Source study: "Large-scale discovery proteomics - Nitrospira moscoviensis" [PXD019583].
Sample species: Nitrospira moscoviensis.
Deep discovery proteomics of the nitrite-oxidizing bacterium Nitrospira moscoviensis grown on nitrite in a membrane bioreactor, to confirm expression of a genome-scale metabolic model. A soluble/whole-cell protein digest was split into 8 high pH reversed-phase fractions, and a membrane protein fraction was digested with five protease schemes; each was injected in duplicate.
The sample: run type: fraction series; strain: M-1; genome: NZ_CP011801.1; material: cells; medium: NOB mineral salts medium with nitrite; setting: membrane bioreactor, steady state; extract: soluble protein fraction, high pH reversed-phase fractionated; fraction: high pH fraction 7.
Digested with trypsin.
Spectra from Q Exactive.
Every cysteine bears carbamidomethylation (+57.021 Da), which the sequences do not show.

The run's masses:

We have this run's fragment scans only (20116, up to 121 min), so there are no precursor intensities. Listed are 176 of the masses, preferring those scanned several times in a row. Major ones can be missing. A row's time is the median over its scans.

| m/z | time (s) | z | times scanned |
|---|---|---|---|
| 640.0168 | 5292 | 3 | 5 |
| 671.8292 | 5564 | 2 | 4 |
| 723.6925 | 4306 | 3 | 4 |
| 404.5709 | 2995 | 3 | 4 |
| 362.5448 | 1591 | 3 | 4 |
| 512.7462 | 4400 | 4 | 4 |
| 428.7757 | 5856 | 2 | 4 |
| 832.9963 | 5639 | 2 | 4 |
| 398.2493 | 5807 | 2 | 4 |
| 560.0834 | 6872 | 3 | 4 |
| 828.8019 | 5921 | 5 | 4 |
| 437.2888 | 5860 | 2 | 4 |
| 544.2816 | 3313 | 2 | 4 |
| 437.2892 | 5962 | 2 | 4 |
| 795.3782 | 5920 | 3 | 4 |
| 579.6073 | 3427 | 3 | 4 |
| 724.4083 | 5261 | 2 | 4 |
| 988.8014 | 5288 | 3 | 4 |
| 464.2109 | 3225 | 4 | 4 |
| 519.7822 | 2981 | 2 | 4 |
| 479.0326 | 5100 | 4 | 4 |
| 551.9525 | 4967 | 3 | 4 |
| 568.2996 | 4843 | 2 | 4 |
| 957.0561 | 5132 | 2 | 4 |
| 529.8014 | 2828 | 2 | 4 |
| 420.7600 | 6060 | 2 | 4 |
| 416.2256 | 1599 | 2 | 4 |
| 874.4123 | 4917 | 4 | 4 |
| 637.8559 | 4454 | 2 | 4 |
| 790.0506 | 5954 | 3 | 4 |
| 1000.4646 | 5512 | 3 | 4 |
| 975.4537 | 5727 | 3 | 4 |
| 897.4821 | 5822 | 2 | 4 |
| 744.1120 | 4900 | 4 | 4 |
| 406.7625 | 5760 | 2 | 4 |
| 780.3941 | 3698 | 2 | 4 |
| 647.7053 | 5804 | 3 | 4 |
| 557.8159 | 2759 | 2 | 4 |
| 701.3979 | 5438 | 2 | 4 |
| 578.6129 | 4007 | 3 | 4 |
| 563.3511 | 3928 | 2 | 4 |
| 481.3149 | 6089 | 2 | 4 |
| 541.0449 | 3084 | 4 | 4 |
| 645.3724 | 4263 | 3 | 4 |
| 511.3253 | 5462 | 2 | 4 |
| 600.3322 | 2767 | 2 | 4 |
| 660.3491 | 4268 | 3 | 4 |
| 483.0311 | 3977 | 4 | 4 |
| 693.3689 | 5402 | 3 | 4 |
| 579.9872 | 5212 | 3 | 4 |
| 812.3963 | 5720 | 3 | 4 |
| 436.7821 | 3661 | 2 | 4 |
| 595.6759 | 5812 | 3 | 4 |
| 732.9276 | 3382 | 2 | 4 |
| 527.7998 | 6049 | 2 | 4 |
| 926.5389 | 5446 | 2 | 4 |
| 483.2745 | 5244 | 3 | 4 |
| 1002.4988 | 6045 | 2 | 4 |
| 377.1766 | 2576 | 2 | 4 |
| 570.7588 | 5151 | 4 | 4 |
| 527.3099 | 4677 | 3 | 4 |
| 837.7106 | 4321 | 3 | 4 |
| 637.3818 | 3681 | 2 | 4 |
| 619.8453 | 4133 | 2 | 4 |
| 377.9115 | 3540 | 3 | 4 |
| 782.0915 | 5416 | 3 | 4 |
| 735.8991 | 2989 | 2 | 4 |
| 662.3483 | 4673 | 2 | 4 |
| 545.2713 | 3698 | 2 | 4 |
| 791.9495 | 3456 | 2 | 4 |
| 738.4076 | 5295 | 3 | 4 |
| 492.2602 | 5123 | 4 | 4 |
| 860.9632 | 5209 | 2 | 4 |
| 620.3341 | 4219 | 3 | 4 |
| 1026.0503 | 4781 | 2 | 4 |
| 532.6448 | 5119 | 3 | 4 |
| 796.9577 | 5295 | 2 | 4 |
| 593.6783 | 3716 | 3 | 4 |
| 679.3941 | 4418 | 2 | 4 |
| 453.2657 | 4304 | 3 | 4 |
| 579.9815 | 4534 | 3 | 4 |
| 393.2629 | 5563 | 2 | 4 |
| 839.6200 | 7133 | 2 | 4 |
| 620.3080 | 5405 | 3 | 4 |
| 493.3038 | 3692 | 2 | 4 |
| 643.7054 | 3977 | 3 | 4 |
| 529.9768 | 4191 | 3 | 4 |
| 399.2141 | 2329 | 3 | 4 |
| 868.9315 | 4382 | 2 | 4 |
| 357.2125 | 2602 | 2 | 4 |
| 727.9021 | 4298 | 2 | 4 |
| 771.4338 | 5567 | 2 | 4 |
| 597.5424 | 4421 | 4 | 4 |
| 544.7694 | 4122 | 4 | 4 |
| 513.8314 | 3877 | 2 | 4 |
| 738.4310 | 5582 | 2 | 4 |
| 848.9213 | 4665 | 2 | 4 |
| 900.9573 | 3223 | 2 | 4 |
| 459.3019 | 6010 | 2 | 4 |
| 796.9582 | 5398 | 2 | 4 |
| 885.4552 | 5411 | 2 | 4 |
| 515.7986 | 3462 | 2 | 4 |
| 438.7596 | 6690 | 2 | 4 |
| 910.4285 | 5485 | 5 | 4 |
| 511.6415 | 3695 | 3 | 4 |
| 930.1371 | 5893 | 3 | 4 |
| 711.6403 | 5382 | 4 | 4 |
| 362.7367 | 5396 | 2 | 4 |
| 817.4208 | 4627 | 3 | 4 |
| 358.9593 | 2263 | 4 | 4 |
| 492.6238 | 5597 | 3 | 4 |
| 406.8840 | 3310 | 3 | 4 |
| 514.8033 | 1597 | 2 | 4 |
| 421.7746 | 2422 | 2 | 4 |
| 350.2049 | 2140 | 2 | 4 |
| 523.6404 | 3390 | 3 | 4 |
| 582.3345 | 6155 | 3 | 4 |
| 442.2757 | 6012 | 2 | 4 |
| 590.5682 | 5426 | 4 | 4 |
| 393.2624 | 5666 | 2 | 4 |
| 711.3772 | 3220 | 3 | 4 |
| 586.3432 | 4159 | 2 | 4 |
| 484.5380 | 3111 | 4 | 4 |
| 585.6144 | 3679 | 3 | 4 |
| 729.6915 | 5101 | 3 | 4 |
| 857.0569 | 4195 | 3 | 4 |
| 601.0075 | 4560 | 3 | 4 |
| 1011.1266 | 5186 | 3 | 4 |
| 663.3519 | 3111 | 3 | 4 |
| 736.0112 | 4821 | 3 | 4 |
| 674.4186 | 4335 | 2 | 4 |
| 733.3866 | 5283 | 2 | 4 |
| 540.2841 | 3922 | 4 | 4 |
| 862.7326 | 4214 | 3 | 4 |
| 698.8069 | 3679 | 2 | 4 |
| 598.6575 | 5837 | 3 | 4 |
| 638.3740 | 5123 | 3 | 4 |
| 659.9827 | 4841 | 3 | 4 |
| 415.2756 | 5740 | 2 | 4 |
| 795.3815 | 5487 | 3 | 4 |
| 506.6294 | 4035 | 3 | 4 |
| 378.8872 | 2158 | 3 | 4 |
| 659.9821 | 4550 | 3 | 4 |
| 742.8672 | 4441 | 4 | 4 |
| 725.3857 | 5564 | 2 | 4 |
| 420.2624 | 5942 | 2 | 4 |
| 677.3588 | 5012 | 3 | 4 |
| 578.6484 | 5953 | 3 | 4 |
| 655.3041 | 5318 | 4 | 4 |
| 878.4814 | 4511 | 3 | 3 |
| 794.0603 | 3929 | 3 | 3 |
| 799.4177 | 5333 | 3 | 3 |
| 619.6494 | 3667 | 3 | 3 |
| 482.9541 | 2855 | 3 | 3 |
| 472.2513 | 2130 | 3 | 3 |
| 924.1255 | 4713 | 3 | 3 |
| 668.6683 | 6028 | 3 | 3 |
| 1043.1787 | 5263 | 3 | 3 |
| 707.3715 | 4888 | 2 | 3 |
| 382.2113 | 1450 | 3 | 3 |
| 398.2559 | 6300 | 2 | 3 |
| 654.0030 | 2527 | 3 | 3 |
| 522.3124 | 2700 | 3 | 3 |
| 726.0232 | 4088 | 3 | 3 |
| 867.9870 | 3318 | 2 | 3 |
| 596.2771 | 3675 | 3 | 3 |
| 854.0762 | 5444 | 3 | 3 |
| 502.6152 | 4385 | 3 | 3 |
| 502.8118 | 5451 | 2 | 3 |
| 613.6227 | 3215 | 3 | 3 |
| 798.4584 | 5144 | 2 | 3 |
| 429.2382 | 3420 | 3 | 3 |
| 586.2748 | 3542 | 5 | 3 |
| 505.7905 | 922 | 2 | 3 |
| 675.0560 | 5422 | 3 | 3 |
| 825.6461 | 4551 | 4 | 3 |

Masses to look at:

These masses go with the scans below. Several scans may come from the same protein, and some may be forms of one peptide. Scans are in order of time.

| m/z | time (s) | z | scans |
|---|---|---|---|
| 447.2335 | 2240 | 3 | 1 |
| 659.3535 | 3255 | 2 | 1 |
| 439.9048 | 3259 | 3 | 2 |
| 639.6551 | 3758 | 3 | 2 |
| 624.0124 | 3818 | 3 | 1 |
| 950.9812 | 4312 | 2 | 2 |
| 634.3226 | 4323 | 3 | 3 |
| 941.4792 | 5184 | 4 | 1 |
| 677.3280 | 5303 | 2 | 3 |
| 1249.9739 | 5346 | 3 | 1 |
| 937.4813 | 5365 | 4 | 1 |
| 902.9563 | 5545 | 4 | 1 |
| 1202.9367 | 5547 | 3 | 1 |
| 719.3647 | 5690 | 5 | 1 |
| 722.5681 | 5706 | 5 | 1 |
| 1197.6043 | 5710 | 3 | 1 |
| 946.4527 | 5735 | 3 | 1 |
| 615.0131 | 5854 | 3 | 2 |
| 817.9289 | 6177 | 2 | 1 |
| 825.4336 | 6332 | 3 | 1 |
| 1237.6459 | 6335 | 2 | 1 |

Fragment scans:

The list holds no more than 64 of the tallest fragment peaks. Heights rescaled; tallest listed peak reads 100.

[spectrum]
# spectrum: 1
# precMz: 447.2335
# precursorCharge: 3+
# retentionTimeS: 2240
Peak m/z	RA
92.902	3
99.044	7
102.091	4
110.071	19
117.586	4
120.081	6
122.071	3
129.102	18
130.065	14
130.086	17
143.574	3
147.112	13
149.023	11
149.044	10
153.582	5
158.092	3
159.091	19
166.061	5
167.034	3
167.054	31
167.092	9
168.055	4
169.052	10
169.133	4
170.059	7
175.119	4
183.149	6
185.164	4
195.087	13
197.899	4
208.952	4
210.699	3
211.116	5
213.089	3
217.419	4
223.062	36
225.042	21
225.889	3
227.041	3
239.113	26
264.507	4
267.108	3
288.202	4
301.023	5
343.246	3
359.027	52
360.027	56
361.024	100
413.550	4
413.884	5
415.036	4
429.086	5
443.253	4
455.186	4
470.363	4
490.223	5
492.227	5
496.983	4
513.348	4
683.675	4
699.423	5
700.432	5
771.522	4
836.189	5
Rank 1: THESWWRPIK (prob. 99%)
From: dTDP-glucose 4,6-dehydratase (rmlB, A0A0K2GGY4)
Peak annotations:
110.071  immonium H
129.102  y1-18
130.086  y1-17
147.112  y1
159.091  immonium W
211.116  a2
239.113  b2
413.550  y9^3
413.884  y9^3 M+1
443.253  y6^2
455.186  b4
492.227  b7^2
513.348  y4
699.423  y5

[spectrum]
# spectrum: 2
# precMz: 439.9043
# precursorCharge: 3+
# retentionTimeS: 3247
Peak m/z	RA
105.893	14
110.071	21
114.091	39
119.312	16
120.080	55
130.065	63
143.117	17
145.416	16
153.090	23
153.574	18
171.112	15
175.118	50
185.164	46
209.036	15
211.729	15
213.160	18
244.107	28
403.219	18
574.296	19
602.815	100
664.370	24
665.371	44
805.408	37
Rank 1: LGWRPAVSFER (prob. 90%)
From: dTDP-glucose 4,6-dehydratase (rmlB, A0A0K2GGY4)
Peak annotations:
120.080  immonium F
143.117  a2
171.112  b2
175.118  y1
244.107  GW internal
403.219  y7^2
574.296  y9^2
602.815  y10^2
664.370  b6-17
805.408  y7

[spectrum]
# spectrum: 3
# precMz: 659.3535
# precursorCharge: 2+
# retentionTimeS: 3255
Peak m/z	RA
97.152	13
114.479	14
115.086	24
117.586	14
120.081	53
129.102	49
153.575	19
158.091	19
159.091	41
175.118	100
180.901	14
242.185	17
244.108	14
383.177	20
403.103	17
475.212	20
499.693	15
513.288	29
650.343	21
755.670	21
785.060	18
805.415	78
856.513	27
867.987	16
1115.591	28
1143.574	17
Rank 1: LGWRPAVSFER (prob. 60%) / another sequence or form (prob. 40%)
From: dTDP-glucose 4,6-dehydratase (rmlB, A0A0K2GGY4), if the peptide is right
Peak annotations:
120.081  immonium F
158.091  y1-17
159.091  immonium W
175.118  y1
244.108  GW internal
513.288  b4
650.343  p-18^2
805.415  y7
1143.574  b10

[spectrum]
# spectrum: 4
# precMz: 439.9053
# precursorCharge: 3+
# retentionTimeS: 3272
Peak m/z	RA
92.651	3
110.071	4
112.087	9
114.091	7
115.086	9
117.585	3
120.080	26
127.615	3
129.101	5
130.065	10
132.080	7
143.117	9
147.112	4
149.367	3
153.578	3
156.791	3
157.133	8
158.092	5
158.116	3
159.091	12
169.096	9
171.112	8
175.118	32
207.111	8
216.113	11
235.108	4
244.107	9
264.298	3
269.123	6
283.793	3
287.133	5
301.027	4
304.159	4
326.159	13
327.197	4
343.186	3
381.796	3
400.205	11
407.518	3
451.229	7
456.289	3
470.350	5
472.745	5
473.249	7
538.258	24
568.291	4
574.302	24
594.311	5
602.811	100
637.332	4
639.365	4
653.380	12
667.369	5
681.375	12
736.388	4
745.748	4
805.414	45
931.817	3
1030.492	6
The same precursor as scan 2 and at about the same time. The peaks in common include that scan's b2, y1, y7, y9^2 and y10^2.
Rank 1: LGWRPAVSFER (prob. 99%)
From: dTDP-glucose 4,6-dehydratase (rmlB, A0A0K2GGY4)
Peak annotations:
112.087  immonium R-17
120.080  immonium F
143.117  a2
158.092  y1-17
159.091  immonium W
169.096  PA internal
171.112  b2
175.118  y1
207.111  SF-28 internal
216.113  GW-28 internal
235.108  SF internal
244.107  GW internal
287.133  y2-17
304.159  y2
343.186  WR internal
400.205  GWR internal
451.229  y3
472.745  y8-17^2
538.258  y4
574.302  y9^2
602.811  y10^2
637.332  y5
653.380  a6
681.375  b6
805.414  y7

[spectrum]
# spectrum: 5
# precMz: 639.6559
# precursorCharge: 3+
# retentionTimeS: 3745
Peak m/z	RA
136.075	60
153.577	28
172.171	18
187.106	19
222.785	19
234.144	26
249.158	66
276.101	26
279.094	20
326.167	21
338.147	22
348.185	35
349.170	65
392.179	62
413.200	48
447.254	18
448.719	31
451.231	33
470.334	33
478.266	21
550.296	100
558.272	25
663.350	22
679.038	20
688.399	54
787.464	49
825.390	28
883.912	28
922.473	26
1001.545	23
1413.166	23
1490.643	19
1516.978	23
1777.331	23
Rank 1: HEAIVM(+15.99)QAVSATGQLMSK (prob. 99%)
From: Pyruvate:ferredoxin oxidoreductase epsilon subunit (porE, A0A0K2G8E5)
Peak annotations:
234.144  y2
338.147  b3
349.170  b6^2
413.200  b7^2
448.719  b8^2
451.231  b4
478.266  y4
550.296  b5
663.350  y6
825.390  b7
922.473  y9
Probable co-eluting peptide: LYDVVGIAVNSK, 2+, precursor 639.36. Ions: b3 392.179, y4 447.254, y7 688.399, y8 787.464

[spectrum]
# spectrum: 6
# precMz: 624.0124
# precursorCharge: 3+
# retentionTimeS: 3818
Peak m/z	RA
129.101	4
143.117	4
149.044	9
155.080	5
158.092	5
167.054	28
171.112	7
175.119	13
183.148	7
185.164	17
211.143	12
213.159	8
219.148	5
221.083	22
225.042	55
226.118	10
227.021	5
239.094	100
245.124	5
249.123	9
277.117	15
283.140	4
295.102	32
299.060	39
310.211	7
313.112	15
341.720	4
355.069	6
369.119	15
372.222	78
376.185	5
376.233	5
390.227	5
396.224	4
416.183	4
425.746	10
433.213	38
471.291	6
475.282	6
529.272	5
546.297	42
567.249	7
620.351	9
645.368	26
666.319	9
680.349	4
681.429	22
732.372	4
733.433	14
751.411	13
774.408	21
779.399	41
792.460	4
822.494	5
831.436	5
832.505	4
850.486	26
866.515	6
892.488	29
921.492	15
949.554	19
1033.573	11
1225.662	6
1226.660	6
Rank 1: LQRPQGVAVFEVIGNSR (prob. 99%)
From: PDZ domain-containing protein (NITMOv2_3616, A0A0K2GGC6)
Peak annotations:
158.092  y1-17
175.119  y1
245.124  y2-17
283.140  PQG internal
376.185  VFE internal
390.227  b7^2
416.183  y4-17
425.746  b8^2
433.213  y4
475.282  b9^2
529.272  y5-17
546.297  y5
645.368  y6
774.408  y7
822.494  a8
850.486  b8
949.554  b9
1225.662  b11
1226.660  b11 M+1
Probable co-eluting peptide: LVHGDSGLLIGQPLVPGAK, 3+, precursor 624.36. Ions: b2 213.159, y4 372.222, y5 471.291, b7 666.319, y7 681.429, b8 779.399, b9 892.488

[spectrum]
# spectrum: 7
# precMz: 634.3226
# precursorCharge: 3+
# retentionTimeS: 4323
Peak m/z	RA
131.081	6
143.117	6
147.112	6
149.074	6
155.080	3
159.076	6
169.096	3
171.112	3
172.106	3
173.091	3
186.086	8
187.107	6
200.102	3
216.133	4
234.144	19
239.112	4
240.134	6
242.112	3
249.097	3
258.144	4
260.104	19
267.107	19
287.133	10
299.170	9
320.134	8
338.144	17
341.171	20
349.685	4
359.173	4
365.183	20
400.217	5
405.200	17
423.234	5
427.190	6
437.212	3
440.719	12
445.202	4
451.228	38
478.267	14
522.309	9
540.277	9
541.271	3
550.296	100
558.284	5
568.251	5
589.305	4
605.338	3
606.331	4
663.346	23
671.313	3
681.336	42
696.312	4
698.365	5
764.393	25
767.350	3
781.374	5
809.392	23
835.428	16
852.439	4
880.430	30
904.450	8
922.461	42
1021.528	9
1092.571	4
Against scan 5, this peptide measures about 16.00 Da lighter. Shared peaks include scan 5's b3, b4, b5, y2, y4, y6 and y9. Shifted by that mass, divided by the ion's charge: that scan's b6^2 to 341.171, b7 to 809.392, b7^2 to 405.200, b8^2 to 440.719.
Rank 1: HEAIVMQAVSATGQLMSK (prob. 99%)
From: Pyruvate:ferredoxin oxidoreductase epsilon subunit (porE, A0A0K2G8E5)
Peak annotations:
131.081  SA-28 internal
143.117  AV-28 internal
147.112  y1
155.080  AT-18 internal
159.076  SA internal
169.096  VS-18 internal
171.112  AV internal
172.106  QA-28 internal
173.091  AT internal
186.086  GQ internal
187.107  VS internal
200.102  QA internal
216.133  y2-18
234.144  y2
239.112  a2
240.134  AVS-18 internal
249.097  b2-18
258.144  AVS internal
260.104  MQ internal
267.107  b2
287.133  TGQ internal
299.170  QAV internal
320.134  b3-18
338.144  b3
341.171  b6^2
359.173  VMQ internal
365.183  y3
400.217  TGQL internal
405.200  b7^2
423.234  a4
440.719  b8^2
451.228  b4
478.267  y4
550.296  b5
606.331  y5
663.346  y6
681.336  b6
764.393  y7
809.392  b7
835.428  y8
852.439  a8
880.430  b8
904.450  y9-18
922.461  y9
1021.528  y10
1092.571  y11

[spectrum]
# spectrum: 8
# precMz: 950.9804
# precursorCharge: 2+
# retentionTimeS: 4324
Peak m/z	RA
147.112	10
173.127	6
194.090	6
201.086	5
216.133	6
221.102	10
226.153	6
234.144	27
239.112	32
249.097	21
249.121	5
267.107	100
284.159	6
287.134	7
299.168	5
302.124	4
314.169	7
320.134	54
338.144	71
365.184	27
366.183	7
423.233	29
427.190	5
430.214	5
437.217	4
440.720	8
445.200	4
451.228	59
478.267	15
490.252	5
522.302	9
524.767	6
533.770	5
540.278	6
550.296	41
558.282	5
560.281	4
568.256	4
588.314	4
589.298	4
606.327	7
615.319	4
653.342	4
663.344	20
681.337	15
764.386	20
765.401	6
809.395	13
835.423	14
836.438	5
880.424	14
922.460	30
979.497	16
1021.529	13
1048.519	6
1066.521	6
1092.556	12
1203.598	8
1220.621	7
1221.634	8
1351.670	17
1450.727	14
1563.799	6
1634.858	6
The same neutral mass as scan 7, at another charge and at about the same time. Recurring here: that scan's y4, y5, y6, y7, y8, y9, y10 and y11.
Rank 1: HEAIVMQAVSATGQLMSK (prob. 99%)
From: Pyruvate:ferredoxin oxidoreductase epsilon subunit (porE, A0A0K2G8E5)
Peak annotations:
147.112  y1
201.086  EA internal
216.133  y2-18
234.144  y2
239.112  a2
249.097  b2-18
267.107  b2
287.134  TGQ internal
299.168  QAV internal
314.169  EAI internal
320.134  b3-18
338.144  b3
365.184  y3
423.233  a4
451.228  b4
478.267  y4
490.252  b9^2
522.302  a5
524.767  b10-18^2
533.770  b10^2
550.296  b5
560.281  b11-18^2
588.314  y5-18
589.298  y5-17
606.327  y5
653.342  a6
663.344  y6
681.337  b6
764.386  y7
809.395  b7
835.423  y8
880.424  b8
922.460  y9
979.497  b9
1021.529  y10
1048.519  b10-18
1066.521  b10
1092.556  y11
1203.598  y12-17
1220.621  y12
1221.634  y12 M+1
1351.670  y13
1450.727  y14
1563.799  y15
1634.858  y16

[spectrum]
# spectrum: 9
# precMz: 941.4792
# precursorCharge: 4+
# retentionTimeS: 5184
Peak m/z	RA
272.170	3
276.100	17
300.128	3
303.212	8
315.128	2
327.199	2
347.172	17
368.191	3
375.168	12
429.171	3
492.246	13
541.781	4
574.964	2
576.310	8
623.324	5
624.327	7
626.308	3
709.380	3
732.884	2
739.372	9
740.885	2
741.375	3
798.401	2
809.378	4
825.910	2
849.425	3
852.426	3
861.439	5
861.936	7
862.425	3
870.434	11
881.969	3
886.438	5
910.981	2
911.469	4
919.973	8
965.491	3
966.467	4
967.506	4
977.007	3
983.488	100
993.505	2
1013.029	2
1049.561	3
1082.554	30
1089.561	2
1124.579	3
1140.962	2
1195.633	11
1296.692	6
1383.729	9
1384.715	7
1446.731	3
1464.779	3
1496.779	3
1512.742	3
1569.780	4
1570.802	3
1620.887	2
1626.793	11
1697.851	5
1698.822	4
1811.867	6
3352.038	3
Rank 1: M(+15.99)AGVGGQGVVTGSHILSTAVINAGGESTIVPFYGSEKR (prob. 99%)
From: 2-oxoglutarate:ferredoxin oxidoreductase, gamma subunit (forC, A0A0K2G856)
Peak annotations:
276.100  b3
300.128  GGQG internal
303.212  y2
315.128  AGGE internal
327.199  VIN internal
347.172  a4
368.191  b5-64
375.168  b4
492.246  y8^2
541.781  y9^2
576.310  y5
739.372  y6
740.885  b16^2
825.910  b18-18^2
849.425  y16^2
861.439  b19-18^2
861.936  b19-17^2
870.434  b19^2
886.438  y7
910.981  b20-18^2
911.469  b20-17^2
919.973  b20^2
965.491  y8-18
966.467  y8-17
967.506  b21-18^2
983.488  y8
1049.561  y31^3
1082.554  y9
1089.561  y21-18^2
1195.633  y10
1296.692  y11
1383.729  y12
1512.742  y13
1569.780  y14
1626.793  y15
1697.851  y16
1811.867  y17

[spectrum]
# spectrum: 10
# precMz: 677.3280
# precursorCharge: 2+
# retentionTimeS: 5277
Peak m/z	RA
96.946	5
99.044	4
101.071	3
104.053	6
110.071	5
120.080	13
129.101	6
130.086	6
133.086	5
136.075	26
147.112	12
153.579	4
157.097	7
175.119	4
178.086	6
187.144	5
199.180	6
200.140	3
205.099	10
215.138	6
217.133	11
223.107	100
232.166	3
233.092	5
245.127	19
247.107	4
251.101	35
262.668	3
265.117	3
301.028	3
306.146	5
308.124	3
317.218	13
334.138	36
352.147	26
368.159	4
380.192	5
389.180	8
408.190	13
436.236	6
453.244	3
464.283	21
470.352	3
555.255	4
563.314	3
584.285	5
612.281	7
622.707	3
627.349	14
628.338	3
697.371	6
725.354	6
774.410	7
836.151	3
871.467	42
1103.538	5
Rank 1: SYTMPFYFGLK (prob. 99%)
From: 2-oxoglutarate:ferredoxin oxidoreductase, gamma subunit (forC, A0A0K2G856)
Peak annotations:
104.053  immonium M
120.080  immonium F
129.101  y1-18
130.086  y1-17
136.075  immonium Y
147.112  y1
217.133  PF-28 internal
223.107  a2
233.092  b2-18
245.127  PF internal
247.107  YT-18 internal
251.101  b2
265.117  YT internal
317.218  y3
334.138  b3-18
352.147  b3
368.159  YFG internal
408.190  PFY internal
436.236  y7^2
464.283  y4
555.255  PFYF internal
612.281  PFYFG internal
627.349  y5
774.410  y6
871.467  y7
1103.538  y9

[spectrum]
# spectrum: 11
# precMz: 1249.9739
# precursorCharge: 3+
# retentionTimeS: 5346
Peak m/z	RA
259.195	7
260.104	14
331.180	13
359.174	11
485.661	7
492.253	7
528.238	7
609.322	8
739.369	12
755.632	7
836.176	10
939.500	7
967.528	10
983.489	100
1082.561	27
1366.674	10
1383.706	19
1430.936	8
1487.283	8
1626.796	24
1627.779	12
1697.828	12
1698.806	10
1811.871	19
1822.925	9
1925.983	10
Rank 1: MAGVGGQGVVTGSHILSTAVINAGGESTIVPFYGSEKR isolated at M+1 (prob. 90%)
From: 2-oxoglutarate:ferredoxin oxidoreductase, gamma subunit (forC, A0A0K2G856)
Peak annotations:
260.104  b3
359.174  b4
492.253  y8^2
739.369  y6
983.489  y8
1082.561  y9
1366.674  y12-17
1383.706  y12
1487.283  y29-17^2
1626.796  y15
1697.828  y16
1811.871  y17
1822.925  b20

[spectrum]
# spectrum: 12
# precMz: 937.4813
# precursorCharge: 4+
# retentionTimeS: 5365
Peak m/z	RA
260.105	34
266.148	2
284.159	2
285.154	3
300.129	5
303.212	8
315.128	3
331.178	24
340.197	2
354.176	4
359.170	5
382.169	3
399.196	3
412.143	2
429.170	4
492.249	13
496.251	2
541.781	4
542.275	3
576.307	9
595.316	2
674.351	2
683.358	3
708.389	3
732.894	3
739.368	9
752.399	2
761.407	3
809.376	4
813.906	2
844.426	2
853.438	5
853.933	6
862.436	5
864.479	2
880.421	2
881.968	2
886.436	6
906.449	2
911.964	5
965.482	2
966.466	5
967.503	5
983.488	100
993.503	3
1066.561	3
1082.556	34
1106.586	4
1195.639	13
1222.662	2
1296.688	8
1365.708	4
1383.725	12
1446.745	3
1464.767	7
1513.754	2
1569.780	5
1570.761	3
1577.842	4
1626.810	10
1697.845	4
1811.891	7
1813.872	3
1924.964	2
Relative to scan 9, this peptide measures about 15.99 Da lighter. The peaks in common include scan 9's y9^2, y10, y11, y12, y14, y15, y16 and y17. Shifted by that mass, divided by the ion's charge: scan 9's b3 to 260.105, b4 to 359.170, b19^2 to 862.436, b20^2 to 911.964.
Rank 1: MAGVGGQGVVTGSHILSTAVINAGGESTIVPFYGSEKR (prob. 90%)
From: 2-oxoglutarate:ferredoxin oxidoreductase, gamma subunit (forC, A0A0K2G856)
Peak annotations:
260.105  b3
285.154  QGV internal
300.129  GGQG internal
303.212  y2
315.128  AGGE internal
331.178  a4
359.170  b4
492.249  y8^2
541.781  y9^2
576.307  y5
683.358  y12-18^2
739.368  y6
813.906  y15^2
853.438  b19-18^2
853.933  b19-17^2
862.436  b19^2
886.436  y7
906.449  y17^2
911.964  b20^2
965.482  y8-18
966.466  y8-17
983.488  y8
1082.556  y9
1195.639  y10
1296.688  y11
1365.708  y12-18
1383.725  y12
1446.745  b16-18
1569.780  y14
1626.810  y15
1697.845  y16
1811.891  y17
1924.964  y18

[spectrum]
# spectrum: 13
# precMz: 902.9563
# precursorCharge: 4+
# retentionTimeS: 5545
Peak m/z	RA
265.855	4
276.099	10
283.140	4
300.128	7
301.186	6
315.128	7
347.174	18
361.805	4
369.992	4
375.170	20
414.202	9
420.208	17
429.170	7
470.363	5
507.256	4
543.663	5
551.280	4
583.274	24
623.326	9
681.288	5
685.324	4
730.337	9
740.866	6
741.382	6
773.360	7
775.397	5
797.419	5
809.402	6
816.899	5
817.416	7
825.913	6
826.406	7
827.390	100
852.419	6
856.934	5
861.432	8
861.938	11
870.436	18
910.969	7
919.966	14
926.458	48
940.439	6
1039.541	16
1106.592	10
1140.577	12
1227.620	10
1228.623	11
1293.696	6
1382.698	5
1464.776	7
Rank 1: M(+15.99)AGVGGQGVVTGSHILSTAVINAGGESTIVPFYGSEK isolated at M+2 (prob. 85%) / another sequence or form (prob. 15%)
From: 2-oxoglutarate:ferredoxin oxidoreductase, gamma subunit (forC, A0A0K2G856)
Peak annotations:
276.099  b3
300.128  GGQG internal
315.128  AGGE internal
347.174  a4
375.170  b4
414.202  y7^2
420.208  y4
507.256  VPFY internal
583.274  y5
681.288  PFYGSE internal
730.337  y6
773.360  b9
775.397  b17-18^2
825.913  b18-18^2
826.406  b18-17^2
827.390  y7
861.432  b19-18^2
861.938  b19-17^2
870.436  b19^2
910.969  b20-18^2
919.966  b20^2
926.458  y8
1039.541  y9
1140.577  y10
1227.620  y11
1228.623  y11 M+1

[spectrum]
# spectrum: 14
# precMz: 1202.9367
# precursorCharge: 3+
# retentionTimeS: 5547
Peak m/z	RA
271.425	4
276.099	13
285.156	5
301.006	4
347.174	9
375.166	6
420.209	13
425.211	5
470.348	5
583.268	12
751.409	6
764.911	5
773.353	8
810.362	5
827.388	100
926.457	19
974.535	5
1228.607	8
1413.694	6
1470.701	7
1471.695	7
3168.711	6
Compared with scan 9, this peptide measures about 156.10 Da lighter. Recurring here: that scan's b3 and b4. Shifted by that mass: scan 9's y5 to 420.209 (y4 here), y6 to 583.268 (y5 here), y8 to 827.388 (y7 here), y9 to 926.457 (y8 here), y14 to 1413.694 (y13 here).
Rank 1: M(+15.99)AGVGGQGVVTGSHILSTAVINAGGESTIVPFYGSEK (prob. 90%)
From: 2-oxoglutarate:ferredoxin oxidoreductase, gamma subunit (forC, A0A0K2G856)
Peak annotations:
276.099  b3
285.156  QGV internal
347.174  a4
375.166  b4
420.209  y4
425.211  b6-64
583.268  y5
773.353  b9
810.362  y7-17
827.388  y7
926.457  y8
1413.694  y13
1470.701  y14
1471.695  y14 M+1

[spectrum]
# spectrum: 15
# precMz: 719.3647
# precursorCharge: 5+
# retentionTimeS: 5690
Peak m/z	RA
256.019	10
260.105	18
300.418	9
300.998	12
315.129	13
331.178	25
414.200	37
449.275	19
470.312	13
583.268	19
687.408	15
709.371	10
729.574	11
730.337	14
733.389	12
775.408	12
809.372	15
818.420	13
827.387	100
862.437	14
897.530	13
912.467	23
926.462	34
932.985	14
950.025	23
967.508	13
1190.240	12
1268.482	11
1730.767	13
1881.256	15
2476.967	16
Rank 1: MAGVGGQGVVTGSHILSTAVINAGGESTIVPFYGSEK isolated at M+2 (prob. 30%) / MAGVGGQGVVTGSHILSTAVIN(+0.98)AGGESTIVPFYGSEK isolated at M+1 (prob. 20%) / MAGVGGQ(+0.98)GVVTGSHILSTAVINAGGESTIVPFYGSEK isolated at M+1 (prob. 5%) / another sequence or form (prob. 45%)
The 1 Da shift has two readings: isotope or deamidation.
From: 2-oxoglutarate:ferredoxin oxidoreductase, gamma subunit (forC, A0A0K2G856), if the peptide is right
Peak annotations (first sequence):
260.105  b3
315.129  AGGE internal
414.200  y7^2
583.268  y5
730.337  y6
809.372  y7-18
818.420  b18-17^2
827.387  y7
862.437  b19^2
912.467  y27^3
926.462  y8

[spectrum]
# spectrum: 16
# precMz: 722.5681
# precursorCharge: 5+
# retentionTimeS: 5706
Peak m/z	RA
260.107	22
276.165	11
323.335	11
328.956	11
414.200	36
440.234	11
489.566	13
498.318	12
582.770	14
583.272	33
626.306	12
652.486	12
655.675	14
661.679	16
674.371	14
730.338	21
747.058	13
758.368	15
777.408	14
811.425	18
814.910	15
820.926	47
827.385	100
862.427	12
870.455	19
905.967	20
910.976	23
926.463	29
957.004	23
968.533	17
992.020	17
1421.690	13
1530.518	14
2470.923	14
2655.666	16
Rank 1: M(+15.99)AGVGGQGVVTGSHILSTAVINAGGESTIVPFYGSEK isolated at M+2 (prob. 50%) / MAGVGGQGVVTGSH(+15.99)ILSTAVINAGGESTIVPFYGSEK isolated at M+2 (prob. 5%) / another sequence or form (prob. 45%)
The site of the modification is ambiguous.
From: 2-oxoglutarate:ferredoxin oxidoreductase, gamma subunit (forC, A0A0K2G856), if the peptide is right
Peak annotations (first sequence):
414.200  y7^2
583.272  y5
730.338  y6
827.385  y7
910.976  b20-18^2
926.463  y8

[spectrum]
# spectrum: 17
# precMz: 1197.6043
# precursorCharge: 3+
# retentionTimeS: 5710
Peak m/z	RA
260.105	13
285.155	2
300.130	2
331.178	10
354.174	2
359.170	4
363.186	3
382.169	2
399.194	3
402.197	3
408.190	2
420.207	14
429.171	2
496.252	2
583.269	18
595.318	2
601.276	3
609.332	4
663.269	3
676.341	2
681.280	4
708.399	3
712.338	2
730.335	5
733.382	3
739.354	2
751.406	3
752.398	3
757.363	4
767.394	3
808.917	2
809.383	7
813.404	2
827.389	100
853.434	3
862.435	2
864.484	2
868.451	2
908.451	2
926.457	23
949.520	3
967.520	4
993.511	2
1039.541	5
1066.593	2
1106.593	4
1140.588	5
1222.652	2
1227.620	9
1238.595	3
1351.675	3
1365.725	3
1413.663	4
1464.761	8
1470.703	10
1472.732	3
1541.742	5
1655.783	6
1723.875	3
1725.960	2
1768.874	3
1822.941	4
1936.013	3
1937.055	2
Compared with scan 14, this peptide measures about 16.00 Da lighter. Shared peaks include that scan's y4, y5, y7, y8 and y14. Moved by the same mass: scan 14's b3 to 260.105, b4 to 359.170, b9 to 757.363.
Rank 1: MAGVGGQGVVTGSHILSTAVINAGGESTIVPFYGSEK (prob. 99%)
From: 2-oxoglutarate:ferredoxin oxidoreductase, gamma subunit (forC, A0A0K2G856)
Peak annotations:
260.105  b3
285.155  QGV internal
300.130  GGQG internal
331.178  a4
359.170  b4
363.186  y3
402.197  y4-18
408.190  PFY internal
420.207  y4
583.269  y5
601.276  b7
676.341  b15^2
681.280  PFYGSE internal
730.335  y6
739.354  b9-18
757.363  b9
767.394  b17-18^2
809.383  y7-18
827.389  y7
853.434  b19-18^2
862.435  b19^2
908.451  y8-18
926.457  y8
1039.541  y9
1140.588  y10
1227.620  y11
1238.595  b14
1351.675  b15
1464.761  b16
1470.703  y14
1541.742  y15
1655.783  y16
1723.875  b19
1768.874  y17
1822.941  b20
1936.013  b21

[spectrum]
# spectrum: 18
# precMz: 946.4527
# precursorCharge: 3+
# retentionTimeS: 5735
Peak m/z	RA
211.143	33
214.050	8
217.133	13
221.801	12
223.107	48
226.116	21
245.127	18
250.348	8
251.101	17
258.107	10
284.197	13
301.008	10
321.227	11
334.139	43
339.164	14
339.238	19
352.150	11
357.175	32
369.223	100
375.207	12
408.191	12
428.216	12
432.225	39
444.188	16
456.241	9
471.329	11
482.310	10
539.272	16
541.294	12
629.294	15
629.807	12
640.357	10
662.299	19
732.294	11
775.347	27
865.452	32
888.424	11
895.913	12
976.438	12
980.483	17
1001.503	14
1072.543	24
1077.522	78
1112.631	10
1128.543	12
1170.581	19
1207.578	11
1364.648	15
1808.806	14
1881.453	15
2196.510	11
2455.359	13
Rank 1: SYTM(+15.99)PFYFGLKEDGIALINNDGPMK (prob. 90%)
From: 2-oxoglutarate:ferredoxin oxidoreductase, gamma subunit (forC, A0A0K2G856)
Peak annotations:
223.107  a2
251.101  b2
334.139  b3-18
352.150  b3
357.175  DGIA internal
375.207  y3
408.191  PFY internal
432.225  y4
775.347  y7
888.424  y8
1001.503  y9
1072.543  y10

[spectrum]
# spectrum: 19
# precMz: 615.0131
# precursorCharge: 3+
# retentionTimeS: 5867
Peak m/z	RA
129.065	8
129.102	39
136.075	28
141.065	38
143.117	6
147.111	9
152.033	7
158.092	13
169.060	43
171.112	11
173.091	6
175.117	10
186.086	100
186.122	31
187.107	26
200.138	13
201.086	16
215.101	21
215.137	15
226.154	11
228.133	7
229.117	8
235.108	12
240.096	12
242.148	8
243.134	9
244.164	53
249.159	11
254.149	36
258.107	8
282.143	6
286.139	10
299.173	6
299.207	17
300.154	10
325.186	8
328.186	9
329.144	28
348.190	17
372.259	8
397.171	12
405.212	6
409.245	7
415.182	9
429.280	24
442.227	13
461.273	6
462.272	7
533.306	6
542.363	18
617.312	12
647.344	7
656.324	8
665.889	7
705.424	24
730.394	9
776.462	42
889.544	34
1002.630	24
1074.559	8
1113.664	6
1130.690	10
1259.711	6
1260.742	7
Rank 1: ANIDVAEQLLAYLGKPK (prob. 99%)
From: dTDP-glucose 4,6-dehydratase (rmlB, A0A0K2GGY4)
Peak annotations:
129.102  y1-18
136.075  immonium Y
143.117  VA-28 internal
147.111  y1
158.092  a2
169.060  b2-17
171.112  VA internal
173.091  AE-28 internal
186.086  b2
186.122  GK internal
187.107  DV-28 internal
200.138  NI-28 internal
201.086  AE internal
215.101  DV internal
226.154  y2-18
228.133  NI internal
229.117  ID internal
235.108  AY internal
240.096  EQ-18 internal
242.148  QL internal
244.164  y2
258.107  EQ internal
282.143  b3-17
286.139  DVA internal
299.173  b3
299.207  LGK internal
300.154  VAE internal
328.186  IDV internal
329.144  AEQ internal
348.190  LAY internal
372.259  y3
397.171  b4-17
405.212  AYLG internal
415.182  DVAE internal
429.280  y4
442.227  NIDV internal
461.273  LLAY internal
462.272  YLGK internal
542.363  y5
665.889  y12^2
705.424  y6
776.462  y7
889.544  y8
1002.630  y9
1113.664  y10-17
1130.690  y10

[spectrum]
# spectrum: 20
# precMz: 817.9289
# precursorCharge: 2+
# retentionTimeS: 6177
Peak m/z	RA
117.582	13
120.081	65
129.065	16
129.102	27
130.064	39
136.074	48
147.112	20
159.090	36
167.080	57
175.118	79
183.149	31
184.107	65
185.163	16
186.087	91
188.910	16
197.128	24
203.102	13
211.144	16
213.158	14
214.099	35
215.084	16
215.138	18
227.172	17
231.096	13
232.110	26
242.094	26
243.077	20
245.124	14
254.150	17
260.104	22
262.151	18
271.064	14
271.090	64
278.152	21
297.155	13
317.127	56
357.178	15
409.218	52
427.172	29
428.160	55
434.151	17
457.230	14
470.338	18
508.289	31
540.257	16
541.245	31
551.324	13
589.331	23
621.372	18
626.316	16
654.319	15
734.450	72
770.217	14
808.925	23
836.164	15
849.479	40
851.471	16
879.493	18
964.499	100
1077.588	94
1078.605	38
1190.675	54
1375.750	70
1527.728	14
Rank 1: QMGQLIDDLLVFSR (prob. 99%)
From: histidine kinase (NITMOv2_0155, A0A0K2G6N8)
Peak annotations:
120.081  immonium F
175.118  y1
185.163  LV-28 internal
186.087  GQ internal
213.158  LV internal
227.172  LI internal
232.110  a2
242.094  b2-18
243.077  b2-17
245.124  y2-17
260.104  b2
262.151  y2
317.127  b3
409.218  y3
427.172  b4-18
428.160  b4-17
457.230  LIDD internal
508.289  y4
540.257  b5-18
541.245  b5-17
621.372  y5
654.319  b6-17
734.450  y6
808.925  p-18^2
849.479  y7
964.499  y8
1077.588  y9
1190.675  y10
1375.750  y12

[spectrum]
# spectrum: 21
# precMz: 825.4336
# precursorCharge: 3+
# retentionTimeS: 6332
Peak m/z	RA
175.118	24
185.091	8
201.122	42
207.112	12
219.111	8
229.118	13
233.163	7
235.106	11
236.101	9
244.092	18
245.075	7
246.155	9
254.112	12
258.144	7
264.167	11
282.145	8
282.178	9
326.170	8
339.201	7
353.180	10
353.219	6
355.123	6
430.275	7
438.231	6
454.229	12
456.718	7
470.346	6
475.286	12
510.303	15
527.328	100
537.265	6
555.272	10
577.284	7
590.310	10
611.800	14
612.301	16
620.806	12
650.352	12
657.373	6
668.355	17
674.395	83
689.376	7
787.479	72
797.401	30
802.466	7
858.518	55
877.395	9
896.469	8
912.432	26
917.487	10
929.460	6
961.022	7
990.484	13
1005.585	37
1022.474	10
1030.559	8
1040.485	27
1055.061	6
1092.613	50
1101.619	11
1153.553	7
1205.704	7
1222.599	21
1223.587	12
Rank 1: DLPPSATTLEDQLSFALFPAIAR isolated at M+1 (prob. 98%)
From: Pyruvate carboxylase subunit B (pycB, A0A0K2G978)
Peak annotations:
175.118  y1
185.091  PS internal
201.122  a2
207.112  SF-28 internal
219.111  FA internal
229.118  b2
235.106  SF internal
244.092  DQ internal
245.075  ED internal
246.155  y2
264.167  y5^2
282.145  PPS internal
282.178  PAI internal
326.170  b3
353.180  PPSA internal
353.219  PAIA internal
430.275  y4
454.229  PPSAT internal
510.303  y5-17
527.328  y5
555.272  PPSATT internal
657.373  y6-17
674.395  y6
787.479  y7
858.518  y8
896.469  b9
1005.585  y9
1092.613  y10
1205.704  y11

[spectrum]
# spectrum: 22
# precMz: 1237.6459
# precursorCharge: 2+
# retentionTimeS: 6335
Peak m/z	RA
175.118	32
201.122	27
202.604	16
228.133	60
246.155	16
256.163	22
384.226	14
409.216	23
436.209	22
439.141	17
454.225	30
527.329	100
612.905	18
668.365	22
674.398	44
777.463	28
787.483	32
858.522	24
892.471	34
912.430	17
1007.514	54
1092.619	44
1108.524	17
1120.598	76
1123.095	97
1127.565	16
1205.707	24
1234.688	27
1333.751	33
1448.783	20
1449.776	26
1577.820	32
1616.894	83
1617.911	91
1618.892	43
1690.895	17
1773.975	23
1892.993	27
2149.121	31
Rank 1: DLPPSATTLEDQLSFALFPAIAR isolated at M+1 (prob. 99%)
From: Pyruvate carboxylase subunit B (pycB, A0A0K2G978)
Peak annotations:
175.118  y1
201.122  a2
246.155  y2
256.163  AIA internal
454.225  PPSAT internal
527.329  y5
674.398  y6
787.483  y7
858.522  y8
1007.514  b10-18
1092.619  y10
1123.095  y21^2
1205.707  y11
1333.751  y12
1448.783  y13
1449.776  y13 M+1
1577.820  y14
1690.895  y15
1773.975  y16-18
1892.993  y17

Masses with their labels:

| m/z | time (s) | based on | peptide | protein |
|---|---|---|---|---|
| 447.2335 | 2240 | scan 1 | THESWWRPIK | rmlB |
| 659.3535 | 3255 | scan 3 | LGWRPAVSFER (uncertain) | rmlB, if the peptide is right |
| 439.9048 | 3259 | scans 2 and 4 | LGWRPAVSFER | rmlB |
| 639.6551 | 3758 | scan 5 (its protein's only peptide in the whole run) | HEAIVM(+15.99)QAVSATGQLMSK | porE (rests on one peptide) |
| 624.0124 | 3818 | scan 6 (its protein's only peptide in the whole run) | LQRPQGVAVFEVIGNSR | PDZ domain-containing protein (A0A0K2GGC6) (rests on one peptide) |
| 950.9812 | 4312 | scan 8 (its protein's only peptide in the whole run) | HEAIVMQAVSATGQLMSK | porE (rests on one peptide) |
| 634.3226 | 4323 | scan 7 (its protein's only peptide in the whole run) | HEAIVMQAVSATGQLMSK | porE (rests on one peptide) |
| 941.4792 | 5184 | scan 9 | M(+15.99)AGVGGQGVVTGSHILSTAVINAGGESTIVPFYGSEKR | forC |
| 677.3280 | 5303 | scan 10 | SYTMPFYFGLK | forC |
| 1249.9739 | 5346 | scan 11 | MAGVGGQGVVTGSHILSTAVINAGGESTIVPFYGSEKR isolated at M+1 | forC |
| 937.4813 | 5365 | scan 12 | MAGVGGQGVVTGSHILSTAVINAGGESTIVPFYGSEKR | forC |
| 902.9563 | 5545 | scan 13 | M(+15.99)AGVGGQGVVTGSHILSTAVINAGGESTIVPFYGSEK isolated at M+2 | forC |
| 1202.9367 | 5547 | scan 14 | M(+15.99)AGVGGQGVVTGSHILSTAVINAGGESTIVPFYGSEK | forC |
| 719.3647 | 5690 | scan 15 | MAGVGGQGVVTGSHILSTAVINAGGESTIVPFYGSEK isolated at M+2 (only a guess) | forC, if the peptide is right |
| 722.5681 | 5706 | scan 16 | M(+15.99)AGVGGQGVVTGSHILSTAVINAGGESTIVPFYGSEK isolated at M+2 (uncertain) | forC, if the peptide is right |
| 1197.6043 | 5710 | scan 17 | MAGVGGQGVVTGSHILSTAVINAGGESTIVPFYGSEK | forC |
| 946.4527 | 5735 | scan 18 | SYTM(+15.99)PFYFGLKEDGIALINNDGPMK | forC |
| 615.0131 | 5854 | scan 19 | ANIDVAEQLLAYLGKPK | rmlB |
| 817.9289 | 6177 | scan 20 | QMGQLIDDLLVFSR | histidine kinase (A0A0K2G6N8) |
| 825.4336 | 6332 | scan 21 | DLPPSATTLEDQLSFALFPAIAR isolated at M+1 | pycB |
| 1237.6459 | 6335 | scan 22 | DLPPSATTLEDQLSFALFPAIAR isolated at M+1 | pycB |

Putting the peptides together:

- Scans 1, 2, 4 and 19: 3 peptides of dTDP-glucose 4,6-dehydratase (rmlB, A0A0K2GGY4). These scans cover residues 245-261, 287-297 and 308-317 of its 341 residues. Scan 3 may belong here too.
- Scans 9, 10, 11, 12, 13, 14, 17 and 18: 4 peptides of 2-oxoglutarate:ferredoxin oxidoreductase, gamma subunit (forC, A0A0K2G856). These scans cover residues 9-46 and 86-110 of its 239 residues. Scans 15 and 16 may belong here too.